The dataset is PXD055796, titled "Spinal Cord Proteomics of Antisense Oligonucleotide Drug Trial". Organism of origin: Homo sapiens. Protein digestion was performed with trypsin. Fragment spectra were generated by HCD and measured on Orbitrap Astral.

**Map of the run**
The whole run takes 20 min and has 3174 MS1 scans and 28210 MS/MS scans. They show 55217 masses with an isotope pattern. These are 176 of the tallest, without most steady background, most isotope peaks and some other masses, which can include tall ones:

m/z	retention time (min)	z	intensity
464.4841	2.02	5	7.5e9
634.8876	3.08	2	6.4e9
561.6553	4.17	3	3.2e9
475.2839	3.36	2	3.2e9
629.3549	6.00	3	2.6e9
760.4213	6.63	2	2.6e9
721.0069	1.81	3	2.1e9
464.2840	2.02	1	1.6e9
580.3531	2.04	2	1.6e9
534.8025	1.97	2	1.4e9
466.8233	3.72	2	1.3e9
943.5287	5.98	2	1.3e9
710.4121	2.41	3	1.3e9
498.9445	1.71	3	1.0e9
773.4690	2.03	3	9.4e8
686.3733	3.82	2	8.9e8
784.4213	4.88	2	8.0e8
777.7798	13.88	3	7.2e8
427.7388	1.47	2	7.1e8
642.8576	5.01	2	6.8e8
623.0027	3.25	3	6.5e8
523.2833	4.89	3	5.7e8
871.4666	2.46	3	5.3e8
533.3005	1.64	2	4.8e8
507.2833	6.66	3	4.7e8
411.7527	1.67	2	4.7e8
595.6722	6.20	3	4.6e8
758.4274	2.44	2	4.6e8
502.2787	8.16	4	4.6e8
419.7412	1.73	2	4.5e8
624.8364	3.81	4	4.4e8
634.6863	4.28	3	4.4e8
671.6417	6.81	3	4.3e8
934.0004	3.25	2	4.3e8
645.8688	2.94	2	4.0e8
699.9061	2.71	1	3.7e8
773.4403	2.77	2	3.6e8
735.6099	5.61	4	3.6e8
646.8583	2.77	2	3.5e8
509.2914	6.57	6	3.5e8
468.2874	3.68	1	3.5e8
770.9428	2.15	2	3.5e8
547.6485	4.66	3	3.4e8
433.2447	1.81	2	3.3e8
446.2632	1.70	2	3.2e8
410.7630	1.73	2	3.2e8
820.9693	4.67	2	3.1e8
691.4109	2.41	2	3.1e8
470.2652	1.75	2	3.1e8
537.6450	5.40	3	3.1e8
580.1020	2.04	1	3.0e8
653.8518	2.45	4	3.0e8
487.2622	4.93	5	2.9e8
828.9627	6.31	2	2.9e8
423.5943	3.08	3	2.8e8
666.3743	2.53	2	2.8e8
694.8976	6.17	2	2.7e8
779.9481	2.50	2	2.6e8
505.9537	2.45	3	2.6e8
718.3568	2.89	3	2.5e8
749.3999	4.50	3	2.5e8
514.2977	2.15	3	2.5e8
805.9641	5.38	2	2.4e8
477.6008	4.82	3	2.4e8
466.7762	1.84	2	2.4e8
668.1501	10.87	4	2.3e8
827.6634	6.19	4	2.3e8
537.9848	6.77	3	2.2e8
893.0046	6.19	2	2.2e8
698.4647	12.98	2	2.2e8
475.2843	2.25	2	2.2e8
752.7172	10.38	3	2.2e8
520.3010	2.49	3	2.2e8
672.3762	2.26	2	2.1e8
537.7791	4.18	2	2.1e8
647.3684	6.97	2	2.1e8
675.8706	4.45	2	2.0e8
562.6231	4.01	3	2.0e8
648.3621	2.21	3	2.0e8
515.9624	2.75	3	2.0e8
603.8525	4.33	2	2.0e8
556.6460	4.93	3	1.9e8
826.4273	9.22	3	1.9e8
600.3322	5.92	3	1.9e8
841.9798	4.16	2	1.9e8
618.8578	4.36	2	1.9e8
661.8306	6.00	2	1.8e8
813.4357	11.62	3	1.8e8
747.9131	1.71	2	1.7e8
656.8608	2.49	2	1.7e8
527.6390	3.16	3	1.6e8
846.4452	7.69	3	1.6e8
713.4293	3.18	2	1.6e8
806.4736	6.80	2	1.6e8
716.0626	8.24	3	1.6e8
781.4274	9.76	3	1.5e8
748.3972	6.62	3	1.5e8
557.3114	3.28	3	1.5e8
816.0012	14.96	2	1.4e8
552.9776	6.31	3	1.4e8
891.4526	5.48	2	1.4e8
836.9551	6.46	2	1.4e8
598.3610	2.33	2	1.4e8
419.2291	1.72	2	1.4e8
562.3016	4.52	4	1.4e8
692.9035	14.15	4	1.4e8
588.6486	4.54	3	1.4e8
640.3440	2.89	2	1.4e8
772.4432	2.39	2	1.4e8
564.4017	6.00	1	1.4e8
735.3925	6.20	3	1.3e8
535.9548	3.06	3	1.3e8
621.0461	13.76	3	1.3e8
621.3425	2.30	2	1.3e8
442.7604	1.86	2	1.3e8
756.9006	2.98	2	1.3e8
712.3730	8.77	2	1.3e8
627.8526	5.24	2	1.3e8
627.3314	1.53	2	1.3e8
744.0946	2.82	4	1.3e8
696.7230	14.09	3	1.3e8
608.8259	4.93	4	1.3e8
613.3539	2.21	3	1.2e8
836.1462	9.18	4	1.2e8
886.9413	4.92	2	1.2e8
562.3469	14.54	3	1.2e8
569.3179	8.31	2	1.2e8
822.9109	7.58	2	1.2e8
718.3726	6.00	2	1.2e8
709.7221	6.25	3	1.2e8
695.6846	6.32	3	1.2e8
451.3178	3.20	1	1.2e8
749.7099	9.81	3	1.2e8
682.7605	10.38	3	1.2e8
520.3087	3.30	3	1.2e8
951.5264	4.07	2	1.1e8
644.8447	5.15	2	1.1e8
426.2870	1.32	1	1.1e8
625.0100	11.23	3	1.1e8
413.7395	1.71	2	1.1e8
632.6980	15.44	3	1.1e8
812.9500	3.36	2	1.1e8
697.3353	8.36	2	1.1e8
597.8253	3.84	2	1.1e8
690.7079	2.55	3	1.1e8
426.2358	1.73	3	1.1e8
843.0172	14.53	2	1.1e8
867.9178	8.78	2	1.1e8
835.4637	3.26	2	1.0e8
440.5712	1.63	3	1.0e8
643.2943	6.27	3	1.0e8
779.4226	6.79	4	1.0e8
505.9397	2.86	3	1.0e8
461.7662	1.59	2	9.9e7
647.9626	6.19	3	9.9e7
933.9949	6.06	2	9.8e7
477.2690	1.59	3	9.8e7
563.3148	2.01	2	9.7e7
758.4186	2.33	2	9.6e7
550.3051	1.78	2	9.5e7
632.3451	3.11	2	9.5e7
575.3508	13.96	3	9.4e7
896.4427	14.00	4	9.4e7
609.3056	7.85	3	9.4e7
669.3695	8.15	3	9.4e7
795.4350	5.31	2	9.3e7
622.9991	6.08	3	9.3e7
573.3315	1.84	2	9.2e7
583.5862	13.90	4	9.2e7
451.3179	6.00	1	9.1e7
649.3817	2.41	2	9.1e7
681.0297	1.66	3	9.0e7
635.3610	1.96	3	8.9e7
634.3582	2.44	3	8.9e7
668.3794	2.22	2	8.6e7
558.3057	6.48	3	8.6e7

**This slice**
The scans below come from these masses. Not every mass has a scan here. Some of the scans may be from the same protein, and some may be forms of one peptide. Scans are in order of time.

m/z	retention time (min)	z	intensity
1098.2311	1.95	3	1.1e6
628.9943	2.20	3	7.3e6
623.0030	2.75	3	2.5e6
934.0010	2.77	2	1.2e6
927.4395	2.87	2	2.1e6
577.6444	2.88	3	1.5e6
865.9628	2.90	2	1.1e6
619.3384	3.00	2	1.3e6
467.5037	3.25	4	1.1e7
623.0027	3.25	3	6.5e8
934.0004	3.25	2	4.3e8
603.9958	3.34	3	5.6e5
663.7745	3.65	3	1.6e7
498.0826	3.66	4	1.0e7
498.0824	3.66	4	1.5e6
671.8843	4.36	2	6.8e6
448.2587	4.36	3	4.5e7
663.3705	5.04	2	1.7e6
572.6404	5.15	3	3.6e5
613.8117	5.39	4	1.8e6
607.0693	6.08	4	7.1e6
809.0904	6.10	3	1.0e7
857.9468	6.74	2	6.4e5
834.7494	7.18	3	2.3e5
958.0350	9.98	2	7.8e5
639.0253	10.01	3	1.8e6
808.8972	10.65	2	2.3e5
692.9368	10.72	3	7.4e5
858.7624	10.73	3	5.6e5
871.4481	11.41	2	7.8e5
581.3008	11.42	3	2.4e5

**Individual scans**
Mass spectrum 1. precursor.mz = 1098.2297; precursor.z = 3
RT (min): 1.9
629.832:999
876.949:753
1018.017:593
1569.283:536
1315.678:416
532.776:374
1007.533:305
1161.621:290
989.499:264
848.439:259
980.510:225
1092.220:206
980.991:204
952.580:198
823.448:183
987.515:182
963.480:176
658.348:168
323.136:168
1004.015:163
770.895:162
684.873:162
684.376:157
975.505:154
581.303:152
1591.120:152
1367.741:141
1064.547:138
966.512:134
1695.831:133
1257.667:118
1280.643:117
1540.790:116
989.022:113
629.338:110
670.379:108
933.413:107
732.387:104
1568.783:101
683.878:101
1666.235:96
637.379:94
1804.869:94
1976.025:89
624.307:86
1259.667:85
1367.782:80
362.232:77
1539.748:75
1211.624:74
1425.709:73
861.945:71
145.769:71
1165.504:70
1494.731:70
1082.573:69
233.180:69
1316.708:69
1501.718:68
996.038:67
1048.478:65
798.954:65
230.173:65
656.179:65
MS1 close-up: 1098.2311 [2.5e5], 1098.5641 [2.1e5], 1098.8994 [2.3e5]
Fragment matches: {"b(1)": 362.23, "y(8)++": 532.78, "y(9)++": 581.30, "y(10)++": 629.83, "y(3)": 637.38, "y(11)++": 658.35, "b(8)++": 684.38, "b(8)++ iso1": 684.87, "b(9)-NH3++": 732.39, "y(13)++": 770.90, "y(5)": 823.45, "b(12)++": 848.44, "b(13)++": 876.95, "y(18)++": 963.48, "b(15)-H2O++": 980.51, "b(15)-NH3++": 980.99, "b(15)++": 989.50, "y(7)": 1007.53, "b(16)++": 1018.02, "y(8)": 1064.55, "p-H2O+++": 1092.22, "y(9)": 1161.62, "y(11)": 1315.68, "b(8)": 1367.74, "y(12)-H2O": 1425.71, "y(13)": 1540.79}
Matches:
1. [TMTpro]-GESGNK[TMTpro]GEP[Oxidation]GSAGPQGPPGPSGEEGK[TMTpro] (prob. 0.35)
2. something else (prob. 0.65)

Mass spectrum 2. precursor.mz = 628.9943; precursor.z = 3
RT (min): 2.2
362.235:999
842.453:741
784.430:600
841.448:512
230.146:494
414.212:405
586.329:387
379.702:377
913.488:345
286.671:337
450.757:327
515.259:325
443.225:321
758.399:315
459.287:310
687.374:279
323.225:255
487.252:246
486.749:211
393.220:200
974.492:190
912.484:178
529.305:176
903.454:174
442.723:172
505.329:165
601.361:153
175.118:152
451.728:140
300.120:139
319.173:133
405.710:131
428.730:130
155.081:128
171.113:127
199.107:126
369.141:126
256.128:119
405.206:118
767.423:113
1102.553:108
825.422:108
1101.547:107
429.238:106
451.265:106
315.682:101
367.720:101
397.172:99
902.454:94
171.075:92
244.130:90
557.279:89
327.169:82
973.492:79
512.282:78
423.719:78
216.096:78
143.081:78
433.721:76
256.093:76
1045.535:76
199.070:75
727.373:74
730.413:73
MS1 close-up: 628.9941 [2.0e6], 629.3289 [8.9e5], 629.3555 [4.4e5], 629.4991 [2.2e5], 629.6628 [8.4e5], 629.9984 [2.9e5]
Fragment matches: {"y(1)": 175.12, "internal SGA": 216.10, "internal GPT": 256.13, "internal P[Oxidation]GE": 300.12, "y(3)": 319.17, "b(1)": 362.24, "internal PP[Oxidation]GE": 397.17, "b(2)": 459.29, "y(5)-NH3": 512.28, "y(5)": 529.31, "y(6)": 586.33, "y(7)": 687.37, "b(5)": 758.40, "y(8)": 784.43, "y(9)": 841.45, "b(7)": 902.45, "y(10)": 912.48, "b(8)": 973.49, "b(10)": 1101.55, "b(10) iso1": 1102.55}
Matches:
1. [TMTpro]-GPP[Oxidation]GESGAAGPTGPIGSR (prob. 0.75)
2. something else (prob. 0.25)

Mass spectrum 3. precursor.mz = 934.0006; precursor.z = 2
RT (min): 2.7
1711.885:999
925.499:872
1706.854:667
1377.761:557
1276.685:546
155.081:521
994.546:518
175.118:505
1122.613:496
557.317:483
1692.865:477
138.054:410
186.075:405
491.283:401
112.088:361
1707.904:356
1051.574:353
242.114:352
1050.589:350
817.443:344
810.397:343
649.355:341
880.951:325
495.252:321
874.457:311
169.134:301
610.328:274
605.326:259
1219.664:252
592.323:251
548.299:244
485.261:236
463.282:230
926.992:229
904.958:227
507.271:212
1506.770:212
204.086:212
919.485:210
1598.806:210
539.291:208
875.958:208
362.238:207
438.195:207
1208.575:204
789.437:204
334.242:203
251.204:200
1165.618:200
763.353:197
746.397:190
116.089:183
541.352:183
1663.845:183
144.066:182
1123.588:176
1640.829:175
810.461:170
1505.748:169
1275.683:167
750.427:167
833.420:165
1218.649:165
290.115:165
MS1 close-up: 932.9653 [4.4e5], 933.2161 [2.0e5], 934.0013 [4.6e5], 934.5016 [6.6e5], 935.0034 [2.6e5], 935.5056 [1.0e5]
Fragment matches: {"Imm-R-NH3": 112.09, "y(1)": 175.12, "internal GPS": 242.11, "a(1)": 334.24, "b(1)": 362.24, "a(2)": 463.28, "b(2)": 491.28, "internal PSGPVG": 495.25, "y(6)-NH3": 539.29, "b(3)": 592.32, "y(7)-NH3": 610.33, "b(4)": 649.36, "b(5)": 746.40, "b(6)": 833.42, "p-NH3++": 925.50, "y(14)": 1218.65, "y(15)": 1275.68, "y(17)": 1505.75, "b(17)": 1692.87}
Matches:
1. [TMTpro]-GETGPSGPVGPAGAVGPR (prob. 0.90)

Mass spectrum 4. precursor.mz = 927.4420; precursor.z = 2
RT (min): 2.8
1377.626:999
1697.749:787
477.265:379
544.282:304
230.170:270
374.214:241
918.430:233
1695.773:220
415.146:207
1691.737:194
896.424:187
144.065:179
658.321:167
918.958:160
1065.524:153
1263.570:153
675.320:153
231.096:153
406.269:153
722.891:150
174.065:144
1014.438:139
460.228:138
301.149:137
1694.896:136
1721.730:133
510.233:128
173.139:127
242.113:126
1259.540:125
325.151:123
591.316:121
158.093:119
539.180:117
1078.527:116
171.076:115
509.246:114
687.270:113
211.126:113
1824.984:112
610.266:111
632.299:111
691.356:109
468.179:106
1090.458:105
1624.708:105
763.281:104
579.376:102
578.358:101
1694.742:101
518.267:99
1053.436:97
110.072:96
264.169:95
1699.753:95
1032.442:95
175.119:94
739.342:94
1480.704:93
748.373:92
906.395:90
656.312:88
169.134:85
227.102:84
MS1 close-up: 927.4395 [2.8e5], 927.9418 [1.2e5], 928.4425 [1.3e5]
Fragment matches: {"y(1)-NH3": 158.09, "y(1)": 175.12, "internal P[Oxidation]GA": 242.11, "internal GGPP[Oxidation]": 325.15, "y(4)": 374.21, "b(2)": 477.27, "y(6)": 544.28, "b(4)": 591.32, "y(13)++": 632.30, "y(7)": 691.36, "y(8)": 748.37, "p-H2O++": 918.43, "y(13)": 1263.57, "y(15)": 1377.63}
Matches:
1. [TMTpro]-GDGGPP[Oxidation]GM[Oxidation]TGFP[Oxidation]GAAGR (prob. 0.30)
2. [TMTpro]-GDGGP[Oxidation]P[Oxidation]GMTGFP[Oxidation]GAAGR (prob. 0.05)
3. something else (prob. 0.65)
The site of the modification is ambiguous.

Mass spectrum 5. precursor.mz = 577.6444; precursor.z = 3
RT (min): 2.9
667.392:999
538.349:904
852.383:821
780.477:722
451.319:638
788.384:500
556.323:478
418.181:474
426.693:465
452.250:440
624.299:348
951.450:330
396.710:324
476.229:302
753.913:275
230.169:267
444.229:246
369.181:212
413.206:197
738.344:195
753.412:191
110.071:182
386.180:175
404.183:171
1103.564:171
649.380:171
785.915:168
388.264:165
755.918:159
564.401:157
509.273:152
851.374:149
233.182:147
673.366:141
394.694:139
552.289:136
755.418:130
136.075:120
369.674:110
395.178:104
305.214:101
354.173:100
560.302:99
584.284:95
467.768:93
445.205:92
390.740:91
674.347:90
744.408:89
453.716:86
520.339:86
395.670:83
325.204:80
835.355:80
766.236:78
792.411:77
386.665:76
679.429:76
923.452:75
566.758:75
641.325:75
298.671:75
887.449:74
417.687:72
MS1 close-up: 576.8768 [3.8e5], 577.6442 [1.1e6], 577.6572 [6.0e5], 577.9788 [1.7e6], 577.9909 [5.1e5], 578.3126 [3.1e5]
Fragment matches: {"tag ion": 305.21, "y(4)++": 390.74, "y(1)": 451.32, "b(1)": 452.25, "b(2)": 509.27, "y(2)-H2O": 520.34, "y(2)": 538.35, "b(3)-CH4SO": 560.30, "b(3)": 624.30, "y(3)-H2O": 649.38, "y(3)": 667.39, "b(4)": 738.34, "y(4)": 780.48, "b(5)-CH4SO": 788.38, "b(5)-NH3": 835.36, "b(5)": 852.38, "b(6)-CH4SO": 887.45, "a(6)": 923.45, "b(6)": 951.45}
Matches:
1. [TMTpro]-M[Oxidation]GDNNVIESK[TMTpro] (prob. 0.99)

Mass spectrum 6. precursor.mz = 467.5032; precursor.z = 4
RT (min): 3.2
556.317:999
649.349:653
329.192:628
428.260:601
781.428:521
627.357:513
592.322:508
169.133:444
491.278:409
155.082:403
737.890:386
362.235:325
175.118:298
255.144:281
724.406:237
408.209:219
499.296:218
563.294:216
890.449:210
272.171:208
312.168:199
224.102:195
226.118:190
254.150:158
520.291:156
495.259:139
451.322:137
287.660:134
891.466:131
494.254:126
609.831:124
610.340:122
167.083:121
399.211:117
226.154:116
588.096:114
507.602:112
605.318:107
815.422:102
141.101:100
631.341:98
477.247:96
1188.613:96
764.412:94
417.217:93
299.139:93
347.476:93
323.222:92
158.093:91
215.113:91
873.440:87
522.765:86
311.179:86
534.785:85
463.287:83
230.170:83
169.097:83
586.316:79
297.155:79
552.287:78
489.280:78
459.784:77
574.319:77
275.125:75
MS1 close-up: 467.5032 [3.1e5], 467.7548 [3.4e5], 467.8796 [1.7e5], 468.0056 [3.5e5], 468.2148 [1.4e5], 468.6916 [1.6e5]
The same neutral mass as scan 3, in a different charge state and at about the same time. The peaks in common include that scan's b(1), b(2), b(3), b(4) and y(1).
Fragment matches: {"internal PA-CO": 141.10, "internal GP": 155.08, "y(1)-NH3": 158.09, "internal PA": 169.10, "y(1)": 175.12, "internal GPA": 226.12, "internal GPV": 254.15, "y(2)-NH3": 255.14, "y(2)": 272.17, "internal PAGA": 297.16, "y(3)-H2O": 311.18, "y(3)-NH3": 312.17, "y(3)": 329.19, "b(1)": 362.24, "y(4)": 428.26, "a(2)": 463.29, "y(11)++": 489.28, "b(2)": 491.28, "y(5)": 499.30, "y(6)": 556.32, "b(3)-H2O": 574.32, "b(3)": 592.32, "y(14)++": 609.83, "y(7)": 627.36, "b(4)-H2O": 631.34, "b(4)": 649.35, "y(8)": 724.41, "y(9)": 781.43, "b(6)-H2O": 815.42, "b(7)": 890.45}
Matches:
1. [TMTpro]-GETGPSGPVGPAGAVGPR (prob. 0.99)

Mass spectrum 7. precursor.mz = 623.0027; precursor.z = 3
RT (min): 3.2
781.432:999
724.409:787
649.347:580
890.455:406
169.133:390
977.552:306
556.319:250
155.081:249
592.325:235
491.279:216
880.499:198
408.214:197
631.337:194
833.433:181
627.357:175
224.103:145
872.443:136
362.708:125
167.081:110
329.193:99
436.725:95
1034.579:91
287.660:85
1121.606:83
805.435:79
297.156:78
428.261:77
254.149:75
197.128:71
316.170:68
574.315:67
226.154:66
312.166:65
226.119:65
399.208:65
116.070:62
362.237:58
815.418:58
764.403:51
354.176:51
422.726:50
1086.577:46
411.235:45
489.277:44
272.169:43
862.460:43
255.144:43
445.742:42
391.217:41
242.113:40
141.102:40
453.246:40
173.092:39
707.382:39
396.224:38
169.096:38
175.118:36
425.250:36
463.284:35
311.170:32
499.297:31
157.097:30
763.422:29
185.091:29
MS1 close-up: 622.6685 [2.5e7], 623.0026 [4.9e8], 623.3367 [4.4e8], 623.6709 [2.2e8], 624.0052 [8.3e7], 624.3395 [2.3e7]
The same neutral mass as scan 3, in a different charge state and at about the same time. The peaks in common include scan 3's b(1), b(2), b(3), b(4), b(6) and y(1).
Fragment matches: {"internal PA-CO": 141.10, "internal GP": 155.08, "internal VG": 157.10, "internal PS-H2O": 167.08, "internal PA": 169.10, "internal PV-CO": 169.13, "y(1)": 175.12, "internal PS": 185.09, "internal PV": 197.13, "internal GPS-H2O": 224.10, "internal GPA": 226.12, "internal GPS": 242.11, "internal GPV": 254.15, "y(2)-NH3": 255.14, "y(2)": 272.17, "internal PAGA": 297.16, "internal GPVG": 311.17, "y(3)-NH3": 312.17, "y(3)": 329.19, "b(1)": 362.24, "y(8)++": 362.71, "y(9)++": 391.22, "internal PAGAV": 396.22, "y(4)-NH3": 411.24, "y(4)": 428.26, "internal PAGAVG": 453.25, "a(2)": 463.28, "y(11)++": 489.28, "b(2)": 491.28, "y(5)": 499.30, "y(6)": 556.32, "b(3)-H2O": 574.32, "b(3)": 592.33, "y(7)": 627.36, "b(4)-H2O": 631.34, "b(4)": 649.35, "y(8)-NH3": 707.38, "y(8)": 724.41, "y(9)-NH3": 764.40, "y(9)": 781.43, "a(6)": 805.44, "b(6)-H2O": 815.42, "b(6)": 833.43, "a(7)": 862.46, "b(7)-H2O": 872.44, "y(10)": 880.50, "b(7)": 890.46, "y(11)": 977.55, "y(12)": 1034.58, "b(9)": 1086.58, "y(13)": 1121.61}
Matches:
1. [TMTpro]-GETGPSGPVGPAGAVGPR (prob. 0.99)

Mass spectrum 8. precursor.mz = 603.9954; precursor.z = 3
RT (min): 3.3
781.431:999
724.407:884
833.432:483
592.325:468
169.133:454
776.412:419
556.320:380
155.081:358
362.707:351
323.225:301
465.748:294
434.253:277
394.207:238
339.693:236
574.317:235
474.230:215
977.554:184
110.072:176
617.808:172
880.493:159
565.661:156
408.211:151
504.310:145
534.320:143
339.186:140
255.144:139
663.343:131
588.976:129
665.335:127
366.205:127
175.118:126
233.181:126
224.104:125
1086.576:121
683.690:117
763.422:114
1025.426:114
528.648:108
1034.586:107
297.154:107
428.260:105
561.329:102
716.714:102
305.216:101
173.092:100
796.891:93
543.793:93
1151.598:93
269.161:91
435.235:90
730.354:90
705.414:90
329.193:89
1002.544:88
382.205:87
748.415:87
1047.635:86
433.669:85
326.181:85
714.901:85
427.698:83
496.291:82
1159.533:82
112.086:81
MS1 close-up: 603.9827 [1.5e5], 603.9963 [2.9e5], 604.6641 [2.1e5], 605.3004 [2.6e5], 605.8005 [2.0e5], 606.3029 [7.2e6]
Relative to scan 6, this peptide measures about 57.02 Da lighter. The peaks in common include that scan's y(1), y(3), y(4), y(6), y(8) and y(9). Shifted by that mass: that scan's b(2) to 434.25 (b(1) here), b(4) to 592.33 (b(3) here), b(7) to 833.43 (b(6) here).
Fragment matches: {"Imm-R-NH3": 112.09, "internal GP": 155.08, "y(1)": 175.12, "y(2)-NH3": 255.14, "internal PAGA": 297.15, "tag ion": 305.22, "y(3)": 329.19, "y(8)++": 362.71, "y(4)": 428.26, "b(1)": 434.25, "y(6)": 556.32, "b(3)-H2O": 574.32, "b(3)": 592.33, "y(8)": 724.41, "a(5)": 748.42, "b(5)": 776.41, "y(9)": 781.43, "b(6)": 833.43, "y(10)": 880.49, "y(11)": 977.55, "y(12)": 1034.59, "b(9)": 1086.58}
Matches:
1. [TMTpro]-ETGPSGPVGPAGAVGPR (prob. 0.99)

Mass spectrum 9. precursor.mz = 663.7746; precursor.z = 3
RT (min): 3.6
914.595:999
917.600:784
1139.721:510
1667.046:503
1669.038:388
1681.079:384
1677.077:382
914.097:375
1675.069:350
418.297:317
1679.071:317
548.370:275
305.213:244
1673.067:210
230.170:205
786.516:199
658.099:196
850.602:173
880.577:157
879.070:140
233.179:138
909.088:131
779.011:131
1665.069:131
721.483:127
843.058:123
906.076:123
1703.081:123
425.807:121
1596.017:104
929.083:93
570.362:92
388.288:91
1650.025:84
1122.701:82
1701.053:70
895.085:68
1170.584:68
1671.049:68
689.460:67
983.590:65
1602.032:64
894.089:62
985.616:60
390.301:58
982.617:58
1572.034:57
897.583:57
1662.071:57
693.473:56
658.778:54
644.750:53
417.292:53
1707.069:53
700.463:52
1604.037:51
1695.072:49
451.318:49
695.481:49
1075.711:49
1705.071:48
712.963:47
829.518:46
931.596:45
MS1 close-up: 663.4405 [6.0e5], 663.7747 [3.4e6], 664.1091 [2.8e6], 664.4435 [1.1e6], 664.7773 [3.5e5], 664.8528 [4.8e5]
Fragment matches: {"tag ion": 305.21, "a(1)": 390.30, "b(2)-NH3++": 417.29, "b(1)": 418.30, "b(2)++": 425.81, "y(1)": 451.32, "y(2)": 548.37, "y(8)++": 570.36, "p-NH3+++": 658.10, "b(8)-NH3++": 712.96, "b(8)++": 721.48, "y(9)++": 786.52, "b(2)": 850.60, "y(5)-NH3": 897.58, "y(5)": 914.60, "b(5)": 1075.71, "y(8)-NH3": 1122.70, "y(8)": 1139.72, "y(9)": 1572.03}
Matches:
1. [TMTpro]-LK[TMTpro]PGAPLRPK[TMTpro] (prob. 0.98)

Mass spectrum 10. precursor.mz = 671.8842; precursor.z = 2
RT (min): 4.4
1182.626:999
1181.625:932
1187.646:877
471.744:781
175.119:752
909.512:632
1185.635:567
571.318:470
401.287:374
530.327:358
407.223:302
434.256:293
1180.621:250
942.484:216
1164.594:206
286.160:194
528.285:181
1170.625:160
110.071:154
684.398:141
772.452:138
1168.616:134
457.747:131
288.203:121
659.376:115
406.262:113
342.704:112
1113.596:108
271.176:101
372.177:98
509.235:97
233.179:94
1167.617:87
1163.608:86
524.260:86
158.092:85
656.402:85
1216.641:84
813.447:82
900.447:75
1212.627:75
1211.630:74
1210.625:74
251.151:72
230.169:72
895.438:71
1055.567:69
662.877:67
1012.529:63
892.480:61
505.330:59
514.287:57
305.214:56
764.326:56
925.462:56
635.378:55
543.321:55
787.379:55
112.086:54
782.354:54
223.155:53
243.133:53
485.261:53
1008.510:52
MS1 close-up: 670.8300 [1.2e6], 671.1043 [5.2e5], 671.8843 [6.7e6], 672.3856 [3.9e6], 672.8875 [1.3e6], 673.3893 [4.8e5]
Fragment matches: {"Imm-H": 110.07, "Imm-R-NH3": 112.09, "y(1)-NH3": 158.09, "y(1)": 175.12, "internal HI-CO": 223.16, "internal IE": 243.13, "internal HI": 251.15, "y(2)-NH3": 271.18, "y(2)": 288.20, "tag ion": 305.21, "internal IEE": 372.18, "y(3)": 401.29, "a(1)": 406.26, "b(4)++": 407.22, "b(1)": 434.26, "b(5)++": 471.74, "internal IEEL": 485.26, "internal HIEE": 509.24, "b(6)++": 528.29, "y(4)": 530.33, "a(2)": 543.32, "b(2)": 571.32, "a(3)": 656.40, "y(5)": 659.38, "p-H2O++": 662.88, "b(3)": 684.40, "y(6)": 772.45, "b(4)": 813.45, "y(7)-NH3": 892.48, "y(7)": 909.51, "b(5)": 942.48, "b(6)": 1055.57}
Matches:
1. [TMTpro]-EHIEELLR (prob. 0.99)

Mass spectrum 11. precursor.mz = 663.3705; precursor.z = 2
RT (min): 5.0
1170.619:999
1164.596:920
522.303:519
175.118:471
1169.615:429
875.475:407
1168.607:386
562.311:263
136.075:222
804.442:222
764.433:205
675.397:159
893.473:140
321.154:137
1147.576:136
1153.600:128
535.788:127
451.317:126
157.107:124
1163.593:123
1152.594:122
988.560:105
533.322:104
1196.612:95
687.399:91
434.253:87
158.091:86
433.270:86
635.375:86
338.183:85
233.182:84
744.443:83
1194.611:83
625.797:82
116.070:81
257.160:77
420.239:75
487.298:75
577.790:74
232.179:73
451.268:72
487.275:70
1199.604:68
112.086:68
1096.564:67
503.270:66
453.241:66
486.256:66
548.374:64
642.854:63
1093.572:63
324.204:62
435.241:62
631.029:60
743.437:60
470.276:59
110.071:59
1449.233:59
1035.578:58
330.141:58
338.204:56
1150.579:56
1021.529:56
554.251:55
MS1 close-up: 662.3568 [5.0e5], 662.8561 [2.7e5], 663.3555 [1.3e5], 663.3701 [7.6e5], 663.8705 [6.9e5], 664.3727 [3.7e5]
Fragment matches: {"Imm-R-NH3": 112.09, "Imm-Y": 136.08, "y(1)-H2O": 157.11, "y(1)-NH3": 158.09, "y(1)": 175.12, "y(2)-NH3": 321.15, "y(2)": 338.18, "b(1)": 433.27, "y(3)": 451.27, "y(4)": 522.30, "b(2)": 562.31, "b(3)": 675.40, "y(6)": 764.43, "b(4)": 804.44, "b(5)": 875.48, "y(7)": 893.47, "b(6)": 988.56}
Matches:
1. [TMTpro]-QEIEALYR (prob. 0.99)

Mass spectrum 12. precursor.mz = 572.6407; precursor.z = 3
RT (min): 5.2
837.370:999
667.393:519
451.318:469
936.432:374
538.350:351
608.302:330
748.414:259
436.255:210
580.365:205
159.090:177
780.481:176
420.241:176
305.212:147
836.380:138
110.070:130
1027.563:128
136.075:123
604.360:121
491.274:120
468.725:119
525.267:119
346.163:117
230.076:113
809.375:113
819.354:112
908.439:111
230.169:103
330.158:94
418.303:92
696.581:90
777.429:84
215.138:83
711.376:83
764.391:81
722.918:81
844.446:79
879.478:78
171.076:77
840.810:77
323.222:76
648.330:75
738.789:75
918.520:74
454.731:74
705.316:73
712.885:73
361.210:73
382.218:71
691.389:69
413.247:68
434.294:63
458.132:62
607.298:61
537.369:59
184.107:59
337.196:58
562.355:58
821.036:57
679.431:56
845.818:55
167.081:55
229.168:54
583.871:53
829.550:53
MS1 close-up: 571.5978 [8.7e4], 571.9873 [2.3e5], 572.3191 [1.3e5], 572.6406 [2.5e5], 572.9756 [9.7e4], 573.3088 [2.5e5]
Relative to scan 5, this peptide measures about 15.01 Da lighter. Recurring here: scan 5's y(1), y(2), y(3) and y(4). Shifted by that mass: that scan's b(5) to 837.37, b(6) to 936.43.
Fragment matches: {"internal DN": 230.08, "tag ion": 305.21, "y(1)-NH3": 434.29, "b(1)": 436.26, "y(1)": 451.32, "y(2)": 538.35, "b(3)": 608.30, "y(3)": 667.39, "b(4)-NH3": 705.32, "y(4)": 780.48, "a(5)": 809.38, "b(5)-H2O": 819.35, "b(5)": 837.37, "a(6)": 908.44, "b(6)": 936.43}
Matches:
1. [TMTpro]-MGDNN[Deamidated]VIESK[TMTpro] (prob. 0.50)
2. [TMTpro]-MGDN[Deamidated]NVIESK[TMTpro] (prob. 0.50)
The site of the modification is ambiguous.

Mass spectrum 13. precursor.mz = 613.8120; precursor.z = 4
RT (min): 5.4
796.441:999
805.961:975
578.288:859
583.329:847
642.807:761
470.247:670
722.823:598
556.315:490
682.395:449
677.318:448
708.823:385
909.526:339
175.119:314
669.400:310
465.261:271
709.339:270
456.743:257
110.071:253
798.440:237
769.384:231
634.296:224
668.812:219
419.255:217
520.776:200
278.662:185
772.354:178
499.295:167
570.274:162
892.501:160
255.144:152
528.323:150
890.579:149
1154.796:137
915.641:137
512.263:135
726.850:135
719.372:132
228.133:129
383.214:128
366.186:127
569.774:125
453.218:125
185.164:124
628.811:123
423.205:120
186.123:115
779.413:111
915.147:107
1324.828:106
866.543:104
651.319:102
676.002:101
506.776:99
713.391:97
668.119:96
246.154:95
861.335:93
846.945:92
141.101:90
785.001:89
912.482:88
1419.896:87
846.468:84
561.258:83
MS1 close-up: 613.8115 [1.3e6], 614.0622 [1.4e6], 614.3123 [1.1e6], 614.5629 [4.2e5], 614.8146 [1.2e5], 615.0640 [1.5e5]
Fragment matches: {"Imm-H": 110.07, "y(1)": 175.12, "internal LN": 228.13, "y(2)": 246.15, "b(2)++": 278.66, "y(3)-NH3": 366.19, "y(3)": 383.21, "b(1)": 419.26, "y(4)-NH3": 453.22, "b(5)++": 456.74, "y(4)": 470.25, "b(6)-NH3++": 512.26, "b(6)++": 520.78, "a(2)": 528.32, "b(2)": 556.32, "b(7)-NH3++": 569.77, "b(7)-NH3++ iso1": 570.27, "b(7)++": 578.29, "y(5)": 583.33, "b(8)-NH3++": 634.30, "b(8)++": 642.81, "b(3)": 669.40, "y(6)": 682.40, "b(9)++": 722.82, "b(10)++": 772.35, "y(7)-NH3": 779.41, "y(7)": 796.44, "b(4)": 798.44, "y(8)-NH3": 892.50, "y(8)": 909.53, "b(5)": 912.48}
Matches:
1. [TMTpro]-NHIENQDEC[Carbamidomethyl]VLNVISHAR (prob. 0.99)

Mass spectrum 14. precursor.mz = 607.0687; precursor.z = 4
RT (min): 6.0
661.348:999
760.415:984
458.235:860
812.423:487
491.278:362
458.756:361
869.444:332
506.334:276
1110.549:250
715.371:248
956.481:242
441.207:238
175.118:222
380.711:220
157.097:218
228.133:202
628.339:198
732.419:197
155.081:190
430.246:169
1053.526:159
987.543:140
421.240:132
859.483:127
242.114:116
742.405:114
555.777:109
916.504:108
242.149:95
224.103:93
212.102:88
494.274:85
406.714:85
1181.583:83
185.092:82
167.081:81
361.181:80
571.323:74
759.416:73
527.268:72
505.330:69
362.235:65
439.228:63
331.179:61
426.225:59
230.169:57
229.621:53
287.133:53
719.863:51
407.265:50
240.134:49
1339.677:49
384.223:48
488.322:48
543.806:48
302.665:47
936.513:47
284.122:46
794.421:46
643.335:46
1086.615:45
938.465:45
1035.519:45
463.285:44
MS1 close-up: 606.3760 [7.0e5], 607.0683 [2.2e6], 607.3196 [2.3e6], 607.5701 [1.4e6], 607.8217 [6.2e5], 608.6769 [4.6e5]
Fragment matches: {"internal GP": 155.08, "internal GV": 157.10, "internal PS-H2O": 167.08, "y(1)": 175.12, "internal PS": 185.09, "internal GPS-H2O": 224.10, "internal VGA": 228.13, "y(4)++": 229.62, "internal GPS": 242.11, "internal PGE": 284.12, "y(2)-NH3": 287.13, "y(3)": 361.18, "b(1)": 362.24, "y(8)++": 406.71, "y(9)-H2O++": 426.23, "y(4)-NH3": 441.21, "y(4)": 458.24, "a(2)": 463.29, "b(2)": 491.28, "y(11)++": 527.27, "y(12)++": 555.78, "y(5)": 571.32, "y(6)": 628.34, "b(4)-H2O": 643.34, "b(4)": 661.35, "y(7)": 715.37, "y(16)++": 719.86, "a(5)": 732.42, "b(5)-H2O": 742.41, "b(5)": 760.42, "y(8)-H2O": 794.42, "y(8)": 812.42, "b(6)": 859.48, "y(9)": 869.44, "b(7)": 916.50, "y(10)-H2O": 938.47, "y(10)": 956.48, "b(8)": 987.54, "y(11)-H2O": 1035.52, "y(11)": 1053.53, "b(9)": 1086.62, "y(12)": 1110.55, "y(13)": 1181.58}
Matches:
1. [TMTpro]-GEP[Oxidation]GVVGAVGTAGPSGPSGLPGER (prob. 0.75)
2. something else (prob. 0.25)

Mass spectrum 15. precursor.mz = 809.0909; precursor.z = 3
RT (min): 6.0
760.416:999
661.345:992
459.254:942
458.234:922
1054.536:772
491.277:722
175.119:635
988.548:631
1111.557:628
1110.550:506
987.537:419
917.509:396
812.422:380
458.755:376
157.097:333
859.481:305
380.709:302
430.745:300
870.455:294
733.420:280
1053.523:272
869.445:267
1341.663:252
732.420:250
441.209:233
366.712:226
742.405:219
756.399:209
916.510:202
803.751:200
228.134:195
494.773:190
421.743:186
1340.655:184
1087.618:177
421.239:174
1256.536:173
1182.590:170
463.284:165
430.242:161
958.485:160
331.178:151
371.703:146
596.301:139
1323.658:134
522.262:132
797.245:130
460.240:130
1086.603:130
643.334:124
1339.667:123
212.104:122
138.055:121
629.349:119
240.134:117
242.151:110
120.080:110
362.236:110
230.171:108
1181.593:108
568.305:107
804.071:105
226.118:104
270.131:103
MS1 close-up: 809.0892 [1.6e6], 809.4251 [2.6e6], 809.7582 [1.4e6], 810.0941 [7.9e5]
Fragment matches: {"internal GV": 157.10, "y(1)": 175.12, "internal AGP": 226.12, "internal VGA": 228.13, "b(1)": 362.24, "y(4)-NH3": 441.21, "y(4)": 458.23, "a(2)": 463.28, "b(2)": 491.28, "b(4)-H2O": 643.33, "b(4)": 661.35, "a(5)": 732.42, "b(5)-H2O": 742.41, "b(5)": 760.42, "y(8)": 812.42, "b(6)": 859.48, "y(9)": 869.45, "y(9) iso1": 870.46, "b(7)": 916.51, "b(8)": 987.54, "y(11)": 1053.52, "b(9)": 1086.60, "y(12)": 1110.55, "y(12) iso1": 1111.56, "y(13)": 1181.59, "y(15)": 1339.67}
Matches:
1. [TMTpro]-GEP[Oxidation]GVVGAVGTAGPSGPSGLPGER (prob. 0.75)
2. something else (prob. 0.25)

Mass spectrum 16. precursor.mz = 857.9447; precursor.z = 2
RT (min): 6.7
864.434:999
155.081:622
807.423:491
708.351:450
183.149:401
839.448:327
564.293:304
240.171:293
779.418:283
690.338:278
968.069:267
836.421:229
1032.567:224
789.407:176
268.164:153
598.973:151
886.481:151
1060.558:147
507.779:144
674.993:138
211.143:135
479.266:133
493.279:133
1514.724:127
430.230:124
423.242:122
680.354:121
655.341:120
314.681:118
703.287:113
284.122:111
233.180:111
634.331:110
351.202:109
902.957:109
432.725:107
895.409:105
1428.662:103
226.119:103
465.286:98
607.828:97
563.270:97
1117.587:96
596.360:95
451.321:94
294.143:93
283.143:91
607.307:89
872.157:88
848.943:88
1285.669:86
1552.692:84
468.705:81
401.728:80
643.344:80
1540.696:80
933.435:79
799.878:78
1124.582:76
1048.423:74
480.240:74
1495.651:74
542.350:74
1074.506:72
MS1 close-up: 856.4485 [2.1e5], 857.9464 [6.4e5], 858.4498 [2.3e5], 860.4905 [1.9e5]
Fragment matches: {"internal GPA": 226.12, "internal GPI": 268.16, "internal PVGP": 351.20, "y(5)": 430.23, "internal PAGPIG": 493.28, "b(3)": 564.29, "y(8)": 655.34, "a(5)": 680.35, "b(5)-H2O": 690.34, "b(5)": 708.35, "a(6)": 779.42, "b(6)-H2O": 789.41, "b(6)": 807.42, "p-H2O++": 848.94, "b(7)": 864.43, "a(9)": 1032.57, "b(9)": 1060.56, "b(10)": 1117.59, "b(12)": 1285.67}
Matches:
1. [TMTpro]-GSDGSVGPVGPAGPIGS (prob. 0.80)
2. something else (prob. 0.20)

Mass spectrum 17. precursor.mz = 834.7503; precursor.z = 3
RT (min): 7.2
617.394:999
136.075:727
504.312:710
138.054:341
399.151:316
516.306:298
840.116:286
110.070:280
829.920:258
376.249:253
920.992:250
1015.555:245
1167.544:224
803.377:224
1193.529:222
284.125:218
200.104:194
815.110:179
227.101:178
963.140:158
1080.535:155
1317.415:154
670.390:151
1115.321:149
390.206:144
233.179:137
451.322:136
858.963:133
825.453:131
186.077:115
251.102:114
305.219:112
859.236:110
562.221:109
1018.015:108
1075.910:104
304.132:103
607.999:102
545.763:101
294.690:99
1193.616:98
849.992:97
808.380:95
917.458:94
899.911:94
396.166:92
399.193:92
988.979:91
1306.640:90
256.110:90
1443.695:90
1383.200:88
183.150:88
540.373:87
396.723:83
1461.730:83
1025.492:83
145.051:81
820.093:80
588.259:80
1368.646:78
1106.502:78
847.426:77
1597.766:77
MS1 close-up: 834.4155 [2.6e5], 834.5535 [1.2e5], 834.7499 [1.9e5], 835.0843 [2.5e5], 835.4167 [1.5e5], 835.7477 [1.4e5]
Fragment matches: {"Imm-H": 110.07, "Imm-Y": 136.08, "internal PEG": 284.13, "b(1)": 376.25, "y(4)": 390.21, "internal PEGD": 399.15, "b(2)": 504.31, "b(3)": 617.39, "y(7)": 803.38, "b(7)": 1015.56}
Matches:
1. [TMTpro]-AQIPEGDYLSYREFHSAGR selected as M+2 (prob. 0.40)
2. something else (prob. 0.60)

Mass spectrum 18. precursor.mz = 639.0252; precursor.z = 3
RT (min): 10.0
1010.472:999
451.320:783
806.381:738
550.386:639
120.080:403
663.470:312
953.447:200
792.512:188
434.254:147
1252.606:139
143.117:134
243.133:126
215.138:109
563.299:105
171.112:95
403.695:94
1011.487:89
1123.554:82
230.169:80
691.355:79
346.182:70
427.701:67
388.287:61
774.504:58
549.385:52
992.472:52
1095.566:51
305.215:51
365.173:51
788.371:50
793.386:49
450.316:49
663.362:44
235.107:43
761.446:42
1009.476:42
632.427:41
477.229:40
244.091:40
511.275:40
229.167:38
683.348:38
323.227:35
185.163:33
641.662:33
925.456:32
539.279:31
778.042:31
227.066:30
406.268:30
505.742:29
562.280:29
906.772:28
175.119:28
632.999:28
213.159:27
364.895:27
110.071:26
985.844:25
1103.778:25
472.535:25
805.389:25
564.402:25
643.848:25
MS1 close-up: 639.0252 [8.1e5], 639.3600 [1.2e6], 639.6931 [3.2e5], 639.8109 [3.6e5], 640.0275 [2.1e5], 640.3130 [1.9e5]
Fragment matches: {"Imm-F": 120.08, "internal GI-CO": 143.12, "internal GI": 171.11, "internal IV-CO": 185.16, "internal IV": 213.16, "internal IE-CO": 215.14, "internal IE": 243.13, "internal QD": 244.09, "tag ion": 305.22, "b(1)": 434.25, "y(1)": 451.32, "y(2)": 550.39, "b(2)": 563.30, "a(3)": 663.36, "y(3)": 663.47, "b(3)": 691.36, "y(4)-H2O": 774.50, "b(4)-H2O": 788.37, "y(4)": 792.51, "b(4)": 806.38, "a(5)": 925.46, "b(5)": 953.45, "b(6)": 1010.47, "a(7)": 1095.57, "b(7)": 1123.55, "b(8)": 1252.61}
Matches:
1. [TMTpro]-EEQDFGIEIVK[TMTpro] (prob. 0.99)

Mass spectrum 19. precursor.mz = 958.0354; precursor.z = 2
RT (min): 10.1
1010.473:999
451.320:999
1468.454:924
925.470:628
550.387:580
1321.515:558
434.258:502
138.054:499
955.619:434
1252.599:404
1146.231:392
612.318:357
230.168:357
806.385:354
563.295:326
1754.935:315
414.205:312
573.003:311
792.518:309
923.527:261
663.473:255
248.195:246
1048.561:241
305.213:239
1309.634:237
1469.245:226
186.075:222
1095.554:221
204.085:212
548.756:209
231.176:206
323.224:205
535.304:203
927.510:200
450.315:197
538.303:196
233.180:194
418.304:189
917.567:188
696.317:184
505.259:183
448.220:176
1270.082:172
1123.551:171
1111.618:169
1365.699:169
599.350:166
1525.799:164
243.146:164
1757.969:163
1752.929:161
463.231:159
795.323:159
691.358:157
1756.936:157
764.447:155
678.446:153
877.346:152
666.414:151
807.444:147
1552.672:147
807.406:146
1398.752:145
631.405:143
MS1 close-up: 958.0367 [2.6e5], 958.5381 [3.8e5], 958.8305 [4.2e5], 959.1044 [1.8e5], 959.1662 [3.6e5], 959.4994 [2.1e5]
The same neutral mass as scan 18, in a different charge state and at about the same time. Shared peaks include scan 18's b(4), b(6), b(7), b(8), y(1), y(2), y(3) and y(4).
Fragment matches: {"tag ion": 305.21, "b(1)": 434.26, "y(1)": 451.32, "a(2)": 535.30, "y(2)": 550.39, "b(2)": 563.30, "y(3)": 663.47, "b(3)": 691.36, "y(4)": 792.52, "b(4)": 806.39, "b(6)": 1010.47, "b(7)": 1123.55, "b(8)": 1252.60, "b(9)": 1365.70}
Matches:
1. [TMTpro]-EEQDFGIEIVK[TMTpro] (prob. 0.99)

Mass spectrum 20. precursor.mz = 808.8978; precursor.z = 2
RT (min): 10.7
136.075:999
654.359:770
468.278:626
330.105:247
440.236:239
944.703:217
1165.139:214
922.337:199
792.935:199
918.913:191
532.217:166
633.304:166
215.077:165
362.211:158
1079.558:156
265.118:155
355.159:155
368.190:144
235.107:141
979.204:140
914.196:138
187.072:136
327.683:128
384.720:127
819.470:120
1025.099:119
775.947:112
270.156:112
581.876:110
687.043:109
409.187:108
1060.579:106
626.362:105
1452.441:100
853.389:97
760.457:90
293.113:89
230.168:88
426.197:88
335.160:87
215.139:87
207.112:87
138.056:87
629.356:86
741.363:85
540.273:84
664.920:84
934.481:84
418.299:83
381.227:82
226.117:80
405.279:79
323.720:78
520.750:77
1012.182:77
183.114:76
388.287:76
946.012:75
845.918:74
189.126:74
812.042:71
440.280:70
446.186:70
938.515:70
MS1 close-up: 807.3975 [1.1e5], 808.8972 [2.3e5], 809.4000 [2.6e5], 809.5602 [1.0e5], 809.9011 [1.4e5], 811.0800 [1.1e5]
Fragment matches: {"Imm-Y": 136.08, "y(2)": 189.13, "internal PQE": 355.16, "internal PQEA": 426.20, "a(1)": 440.28, "b(1)": 468.28, "a(2)": 626.36, "b(2)": 654.36, "b(6)": 1079.56}
Matches:
1. [TMTpro]-YWPQEAGEYAV (prob. 0.60)
2. something else (prob. 0.40)

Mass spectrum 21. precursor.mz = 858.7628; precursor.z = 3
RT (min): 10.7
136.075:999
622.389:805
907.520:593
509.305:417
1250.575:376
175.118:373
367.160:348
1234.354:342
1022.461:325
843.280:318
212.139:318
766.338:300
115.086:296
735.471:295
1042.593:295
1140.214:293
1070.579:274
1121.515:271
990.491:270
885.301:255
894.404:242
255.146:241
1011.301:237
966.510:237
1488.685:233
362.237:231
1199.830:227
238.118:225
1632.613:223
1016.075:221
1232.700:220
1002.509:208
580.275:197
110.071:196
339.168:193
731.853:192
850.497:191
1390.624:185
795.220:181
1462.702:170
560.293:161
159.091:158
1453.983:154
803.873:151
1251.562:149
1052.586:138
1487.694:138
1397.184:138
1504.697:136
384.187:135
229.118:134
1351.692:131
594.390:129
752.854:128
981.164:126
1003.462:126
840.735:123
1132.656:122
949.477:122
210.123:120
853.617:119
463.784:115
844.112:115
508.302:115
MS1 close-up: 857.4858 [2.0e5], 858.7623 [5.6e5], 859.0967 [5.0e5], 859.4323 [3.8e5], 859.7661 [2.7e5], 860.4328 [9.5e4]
Fragment matches: {"Imm-Y": 136.08, "y(1)": 175.12, "internal ID": 229.12, "internal PR[Deamidated]": 255.15, "b(1)": 362.24, "internal PR[Deamidated]E": 384.19, "b(2)": 509.31, "y(4)": 580.28, "a(3)": 594.39, "b(3)": 622.39, "b(4)": 735.47, "y(12)++": 752.85, "y(6)": 766.34, "b(5)": 850.50, "y(7)": 894.40, "b(6)": 907.52, "y(8)": 1022.46, "a(7)": 1042.59, "b(7)-H2O": 1052.59, "b(7)": 1070.58, "y(9)": 1121.52, "y(10)": 1250.58, "y(11)-NH3": 1390.62, "y(12)-NH3": 1487.69, "y(12)-NH3 iso1": 1488.69, "y(12)": 1504.70}
Matches:
1. [TMTpro]-GFLIDGYPR[Deamidated]EVQQGEEFER (prob. 0.90)

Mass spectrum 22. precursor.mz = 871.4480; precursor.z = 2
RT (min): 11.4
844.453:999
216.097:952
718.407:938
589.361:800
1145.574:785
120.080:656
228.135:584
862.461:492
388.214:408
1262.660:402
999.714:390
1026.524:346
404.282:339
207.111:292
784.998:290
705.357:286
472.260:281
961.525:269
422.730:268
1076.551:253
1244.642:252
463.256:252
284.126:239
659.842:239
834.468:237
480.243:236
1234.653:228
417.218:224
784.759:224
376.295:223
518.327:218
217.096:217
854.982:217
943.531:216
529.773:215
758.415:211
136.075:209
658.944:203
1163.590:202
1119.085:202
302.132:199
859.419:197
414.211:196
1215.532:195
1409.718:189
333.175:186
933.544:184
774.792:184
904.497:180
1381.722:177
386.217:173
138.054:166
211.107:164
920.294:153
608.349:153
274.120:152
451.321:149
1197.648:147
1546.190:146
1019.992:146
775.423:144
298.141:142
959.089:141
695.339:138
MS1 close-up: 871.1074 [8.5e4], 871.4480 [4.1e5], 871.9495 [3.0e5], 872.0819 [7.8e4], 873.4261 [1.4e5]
Fragment matches: {"Imm-F": 120.08, "internal SQ": 216.10, "y(2)-H2O": 228.14, "internal SVD-H2O": 284.13, "internal SVD": 302.13, "y(3)": 333.18, "b(1)": 404.28, "y(4)": 480.24, "b(2)": 518.33, "b(3)": 589.36, "b(4)": 718.41, "b(5)": 775.42, "a(6)": 834.47, "b(6)-H2O": 844.45, "b(6)": 862.46, "b(7)": 961.53, "b(8)": 1076.55, "b(9)-H2O": 1145.57, "b(9)": 1163.59, "a(10)": 1234.65, "b(10)-H2O": 1244.64, "b(10)": 1262.66, "a(11)": 1381.72, "b(11)": 1409.72}
Matches:
1. [TMTpro]-VNAEGSVDSVFSQV (prob. 0.99)

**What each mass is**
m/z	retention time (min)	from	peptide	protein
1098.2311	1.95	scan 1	[TMTpro]-GESGNK[TMTpro]GEP[Oxidation]GSAGPQGPPGPSGEEGK[TMTpro] (only a guess)	COL1A2, if the peptide is right
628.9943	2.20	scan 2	[TMTpro]-GPP[Oxidation]GESGAAGPTGPIGSR (uncertain)	COL1A2, if the peptide is right
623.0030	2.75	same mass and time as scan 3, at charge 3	[TMTpro]-GETGPSGPVGPAGAVGPR	COL1A2
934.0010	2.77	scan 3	[TMTpro]-GETGPSGPVGPAGAVGPR	COL1A2
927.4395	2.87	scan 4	[TMTpro]-GDGGPP[Oxidation]GM[Oxidation]TGFP[Oxidation]GAAGR (only a guess)	COL1A2, if the peptide is right
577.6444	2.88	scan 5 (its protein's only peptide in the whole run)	[TMTpro]-M[Oxidation]GDNNVIESK[TMTpro]	DCTN6 (rests on one peptide)
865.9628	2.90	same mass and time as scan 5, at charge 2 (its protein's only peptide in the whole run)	[TMTpro]-M[Oxidation]GDNNVIESK[TMTpro]	DCTN6 (rests on one peptide)
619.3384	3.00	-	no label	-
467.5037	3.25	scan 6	[TMTpro]-GETGPSGPVGPAGAVGPR	COL1A2
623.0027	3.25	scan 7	[TMTpro]-GETGPSGPVGPAGAVGPR	COL1A2
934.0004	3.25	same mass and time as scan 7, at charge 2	[TMTpro]-GETGPSGPVGPAGAVGPR	COL1A2
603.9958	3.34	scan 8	[TMTpro]-ETGPSGPVGPAGAVGPR	COL1A2
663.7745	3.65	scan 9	[TMTpro]-LK[TMTpro]PGAPLRPK[TMTpro]	FLNA
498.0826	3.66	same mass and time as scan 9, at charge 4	[TMTpro]-LK[TMTpro]PGAPLRPK[TMTpro]	FLNA
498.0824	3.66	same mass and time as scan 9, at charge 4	[TMTpro]-LK[TMTpro]PGAPLRPK[TMTpro]	FLNA
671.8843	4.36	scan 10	[TMTpro]-EHIEELLR	COPS2
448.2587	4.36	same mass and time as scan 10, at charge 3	[TMTpro]-EHIEELLR	COPS2
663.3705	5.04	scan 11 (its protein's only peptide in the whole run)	[TMTpro]-QEIEALYR	WNK2 (rests on one peptide)
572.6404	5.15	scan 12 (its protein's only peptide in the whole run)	[TMTpro]-MGDNN[Deamidated]VIESK[TMTpro] (site uncertain)	DCTN6 (rests on one peptide)
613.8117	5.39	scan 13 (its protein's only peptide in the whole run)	[TMTpro]-NHIENQDEC[Carbamidomethyl]VLNVISHAR	MRPL37 (rests on one peptide)
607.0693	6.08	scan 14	[TMTpro]-GEP[Oxidation]GVVGAVGTAGPSGPSGLPGER (uncertain)	COL1A2, if the peptide is right
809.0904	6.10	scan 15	[TMTpro]-GEP[Oxidation]GVVGAVGTAGPSGPSGLPGER (uncertain)	COL1A2, if the peptide is right
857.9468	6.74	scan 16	[TMTpro]-GSDGSVGPVGPAGPIGS (uncertain)	COL1A2, if the peptide is right
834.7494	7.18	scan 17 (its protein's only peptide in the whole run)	[TMTpro]-AQIPEGDYLSYREFHSAGR selected as M+2 (only a guess)	ERBIN, if the peptide is right (rests on one peptide)
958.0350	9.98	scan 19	[TMTpro]-EEQDFGIEIVK[TMTpro]	CRBN
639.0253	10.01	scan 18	[TMTpro]-EEQDFGIEIVK[TMTpro]	CRBN
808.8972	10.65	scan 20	[TMTpro]-YWPQEAGEYAV (uncertain)	FLNA, if the peptide is right
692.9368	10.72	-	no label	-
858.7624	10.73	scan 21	[TMTpro]-GFLIDGYPR[Deamidated]EVQQGEEFER	AK1
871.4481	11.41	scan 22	[TMTpro]-VNAEGSVDSVFSQV	AK1
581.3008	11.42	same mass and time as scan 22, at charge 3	[TMTpro]-VNAEGSVDSVFSQV	AK1

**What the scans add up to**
- Scans 3, 6, 7 and 8: 2 peptides of Collagen alpha-2(I) chain (COL1A2, P08123). These scans cover residues 979-996 of its 1366 residues. Scans 1, 2, 4, 14, 15 and 16 may belong here too.
- Scans 21 and 22: 2 peptides of Adenylate kinase isoenzyme 1 (AK1, P00568). These scans cover residues 89-107 and 173-186 of its 194 residues.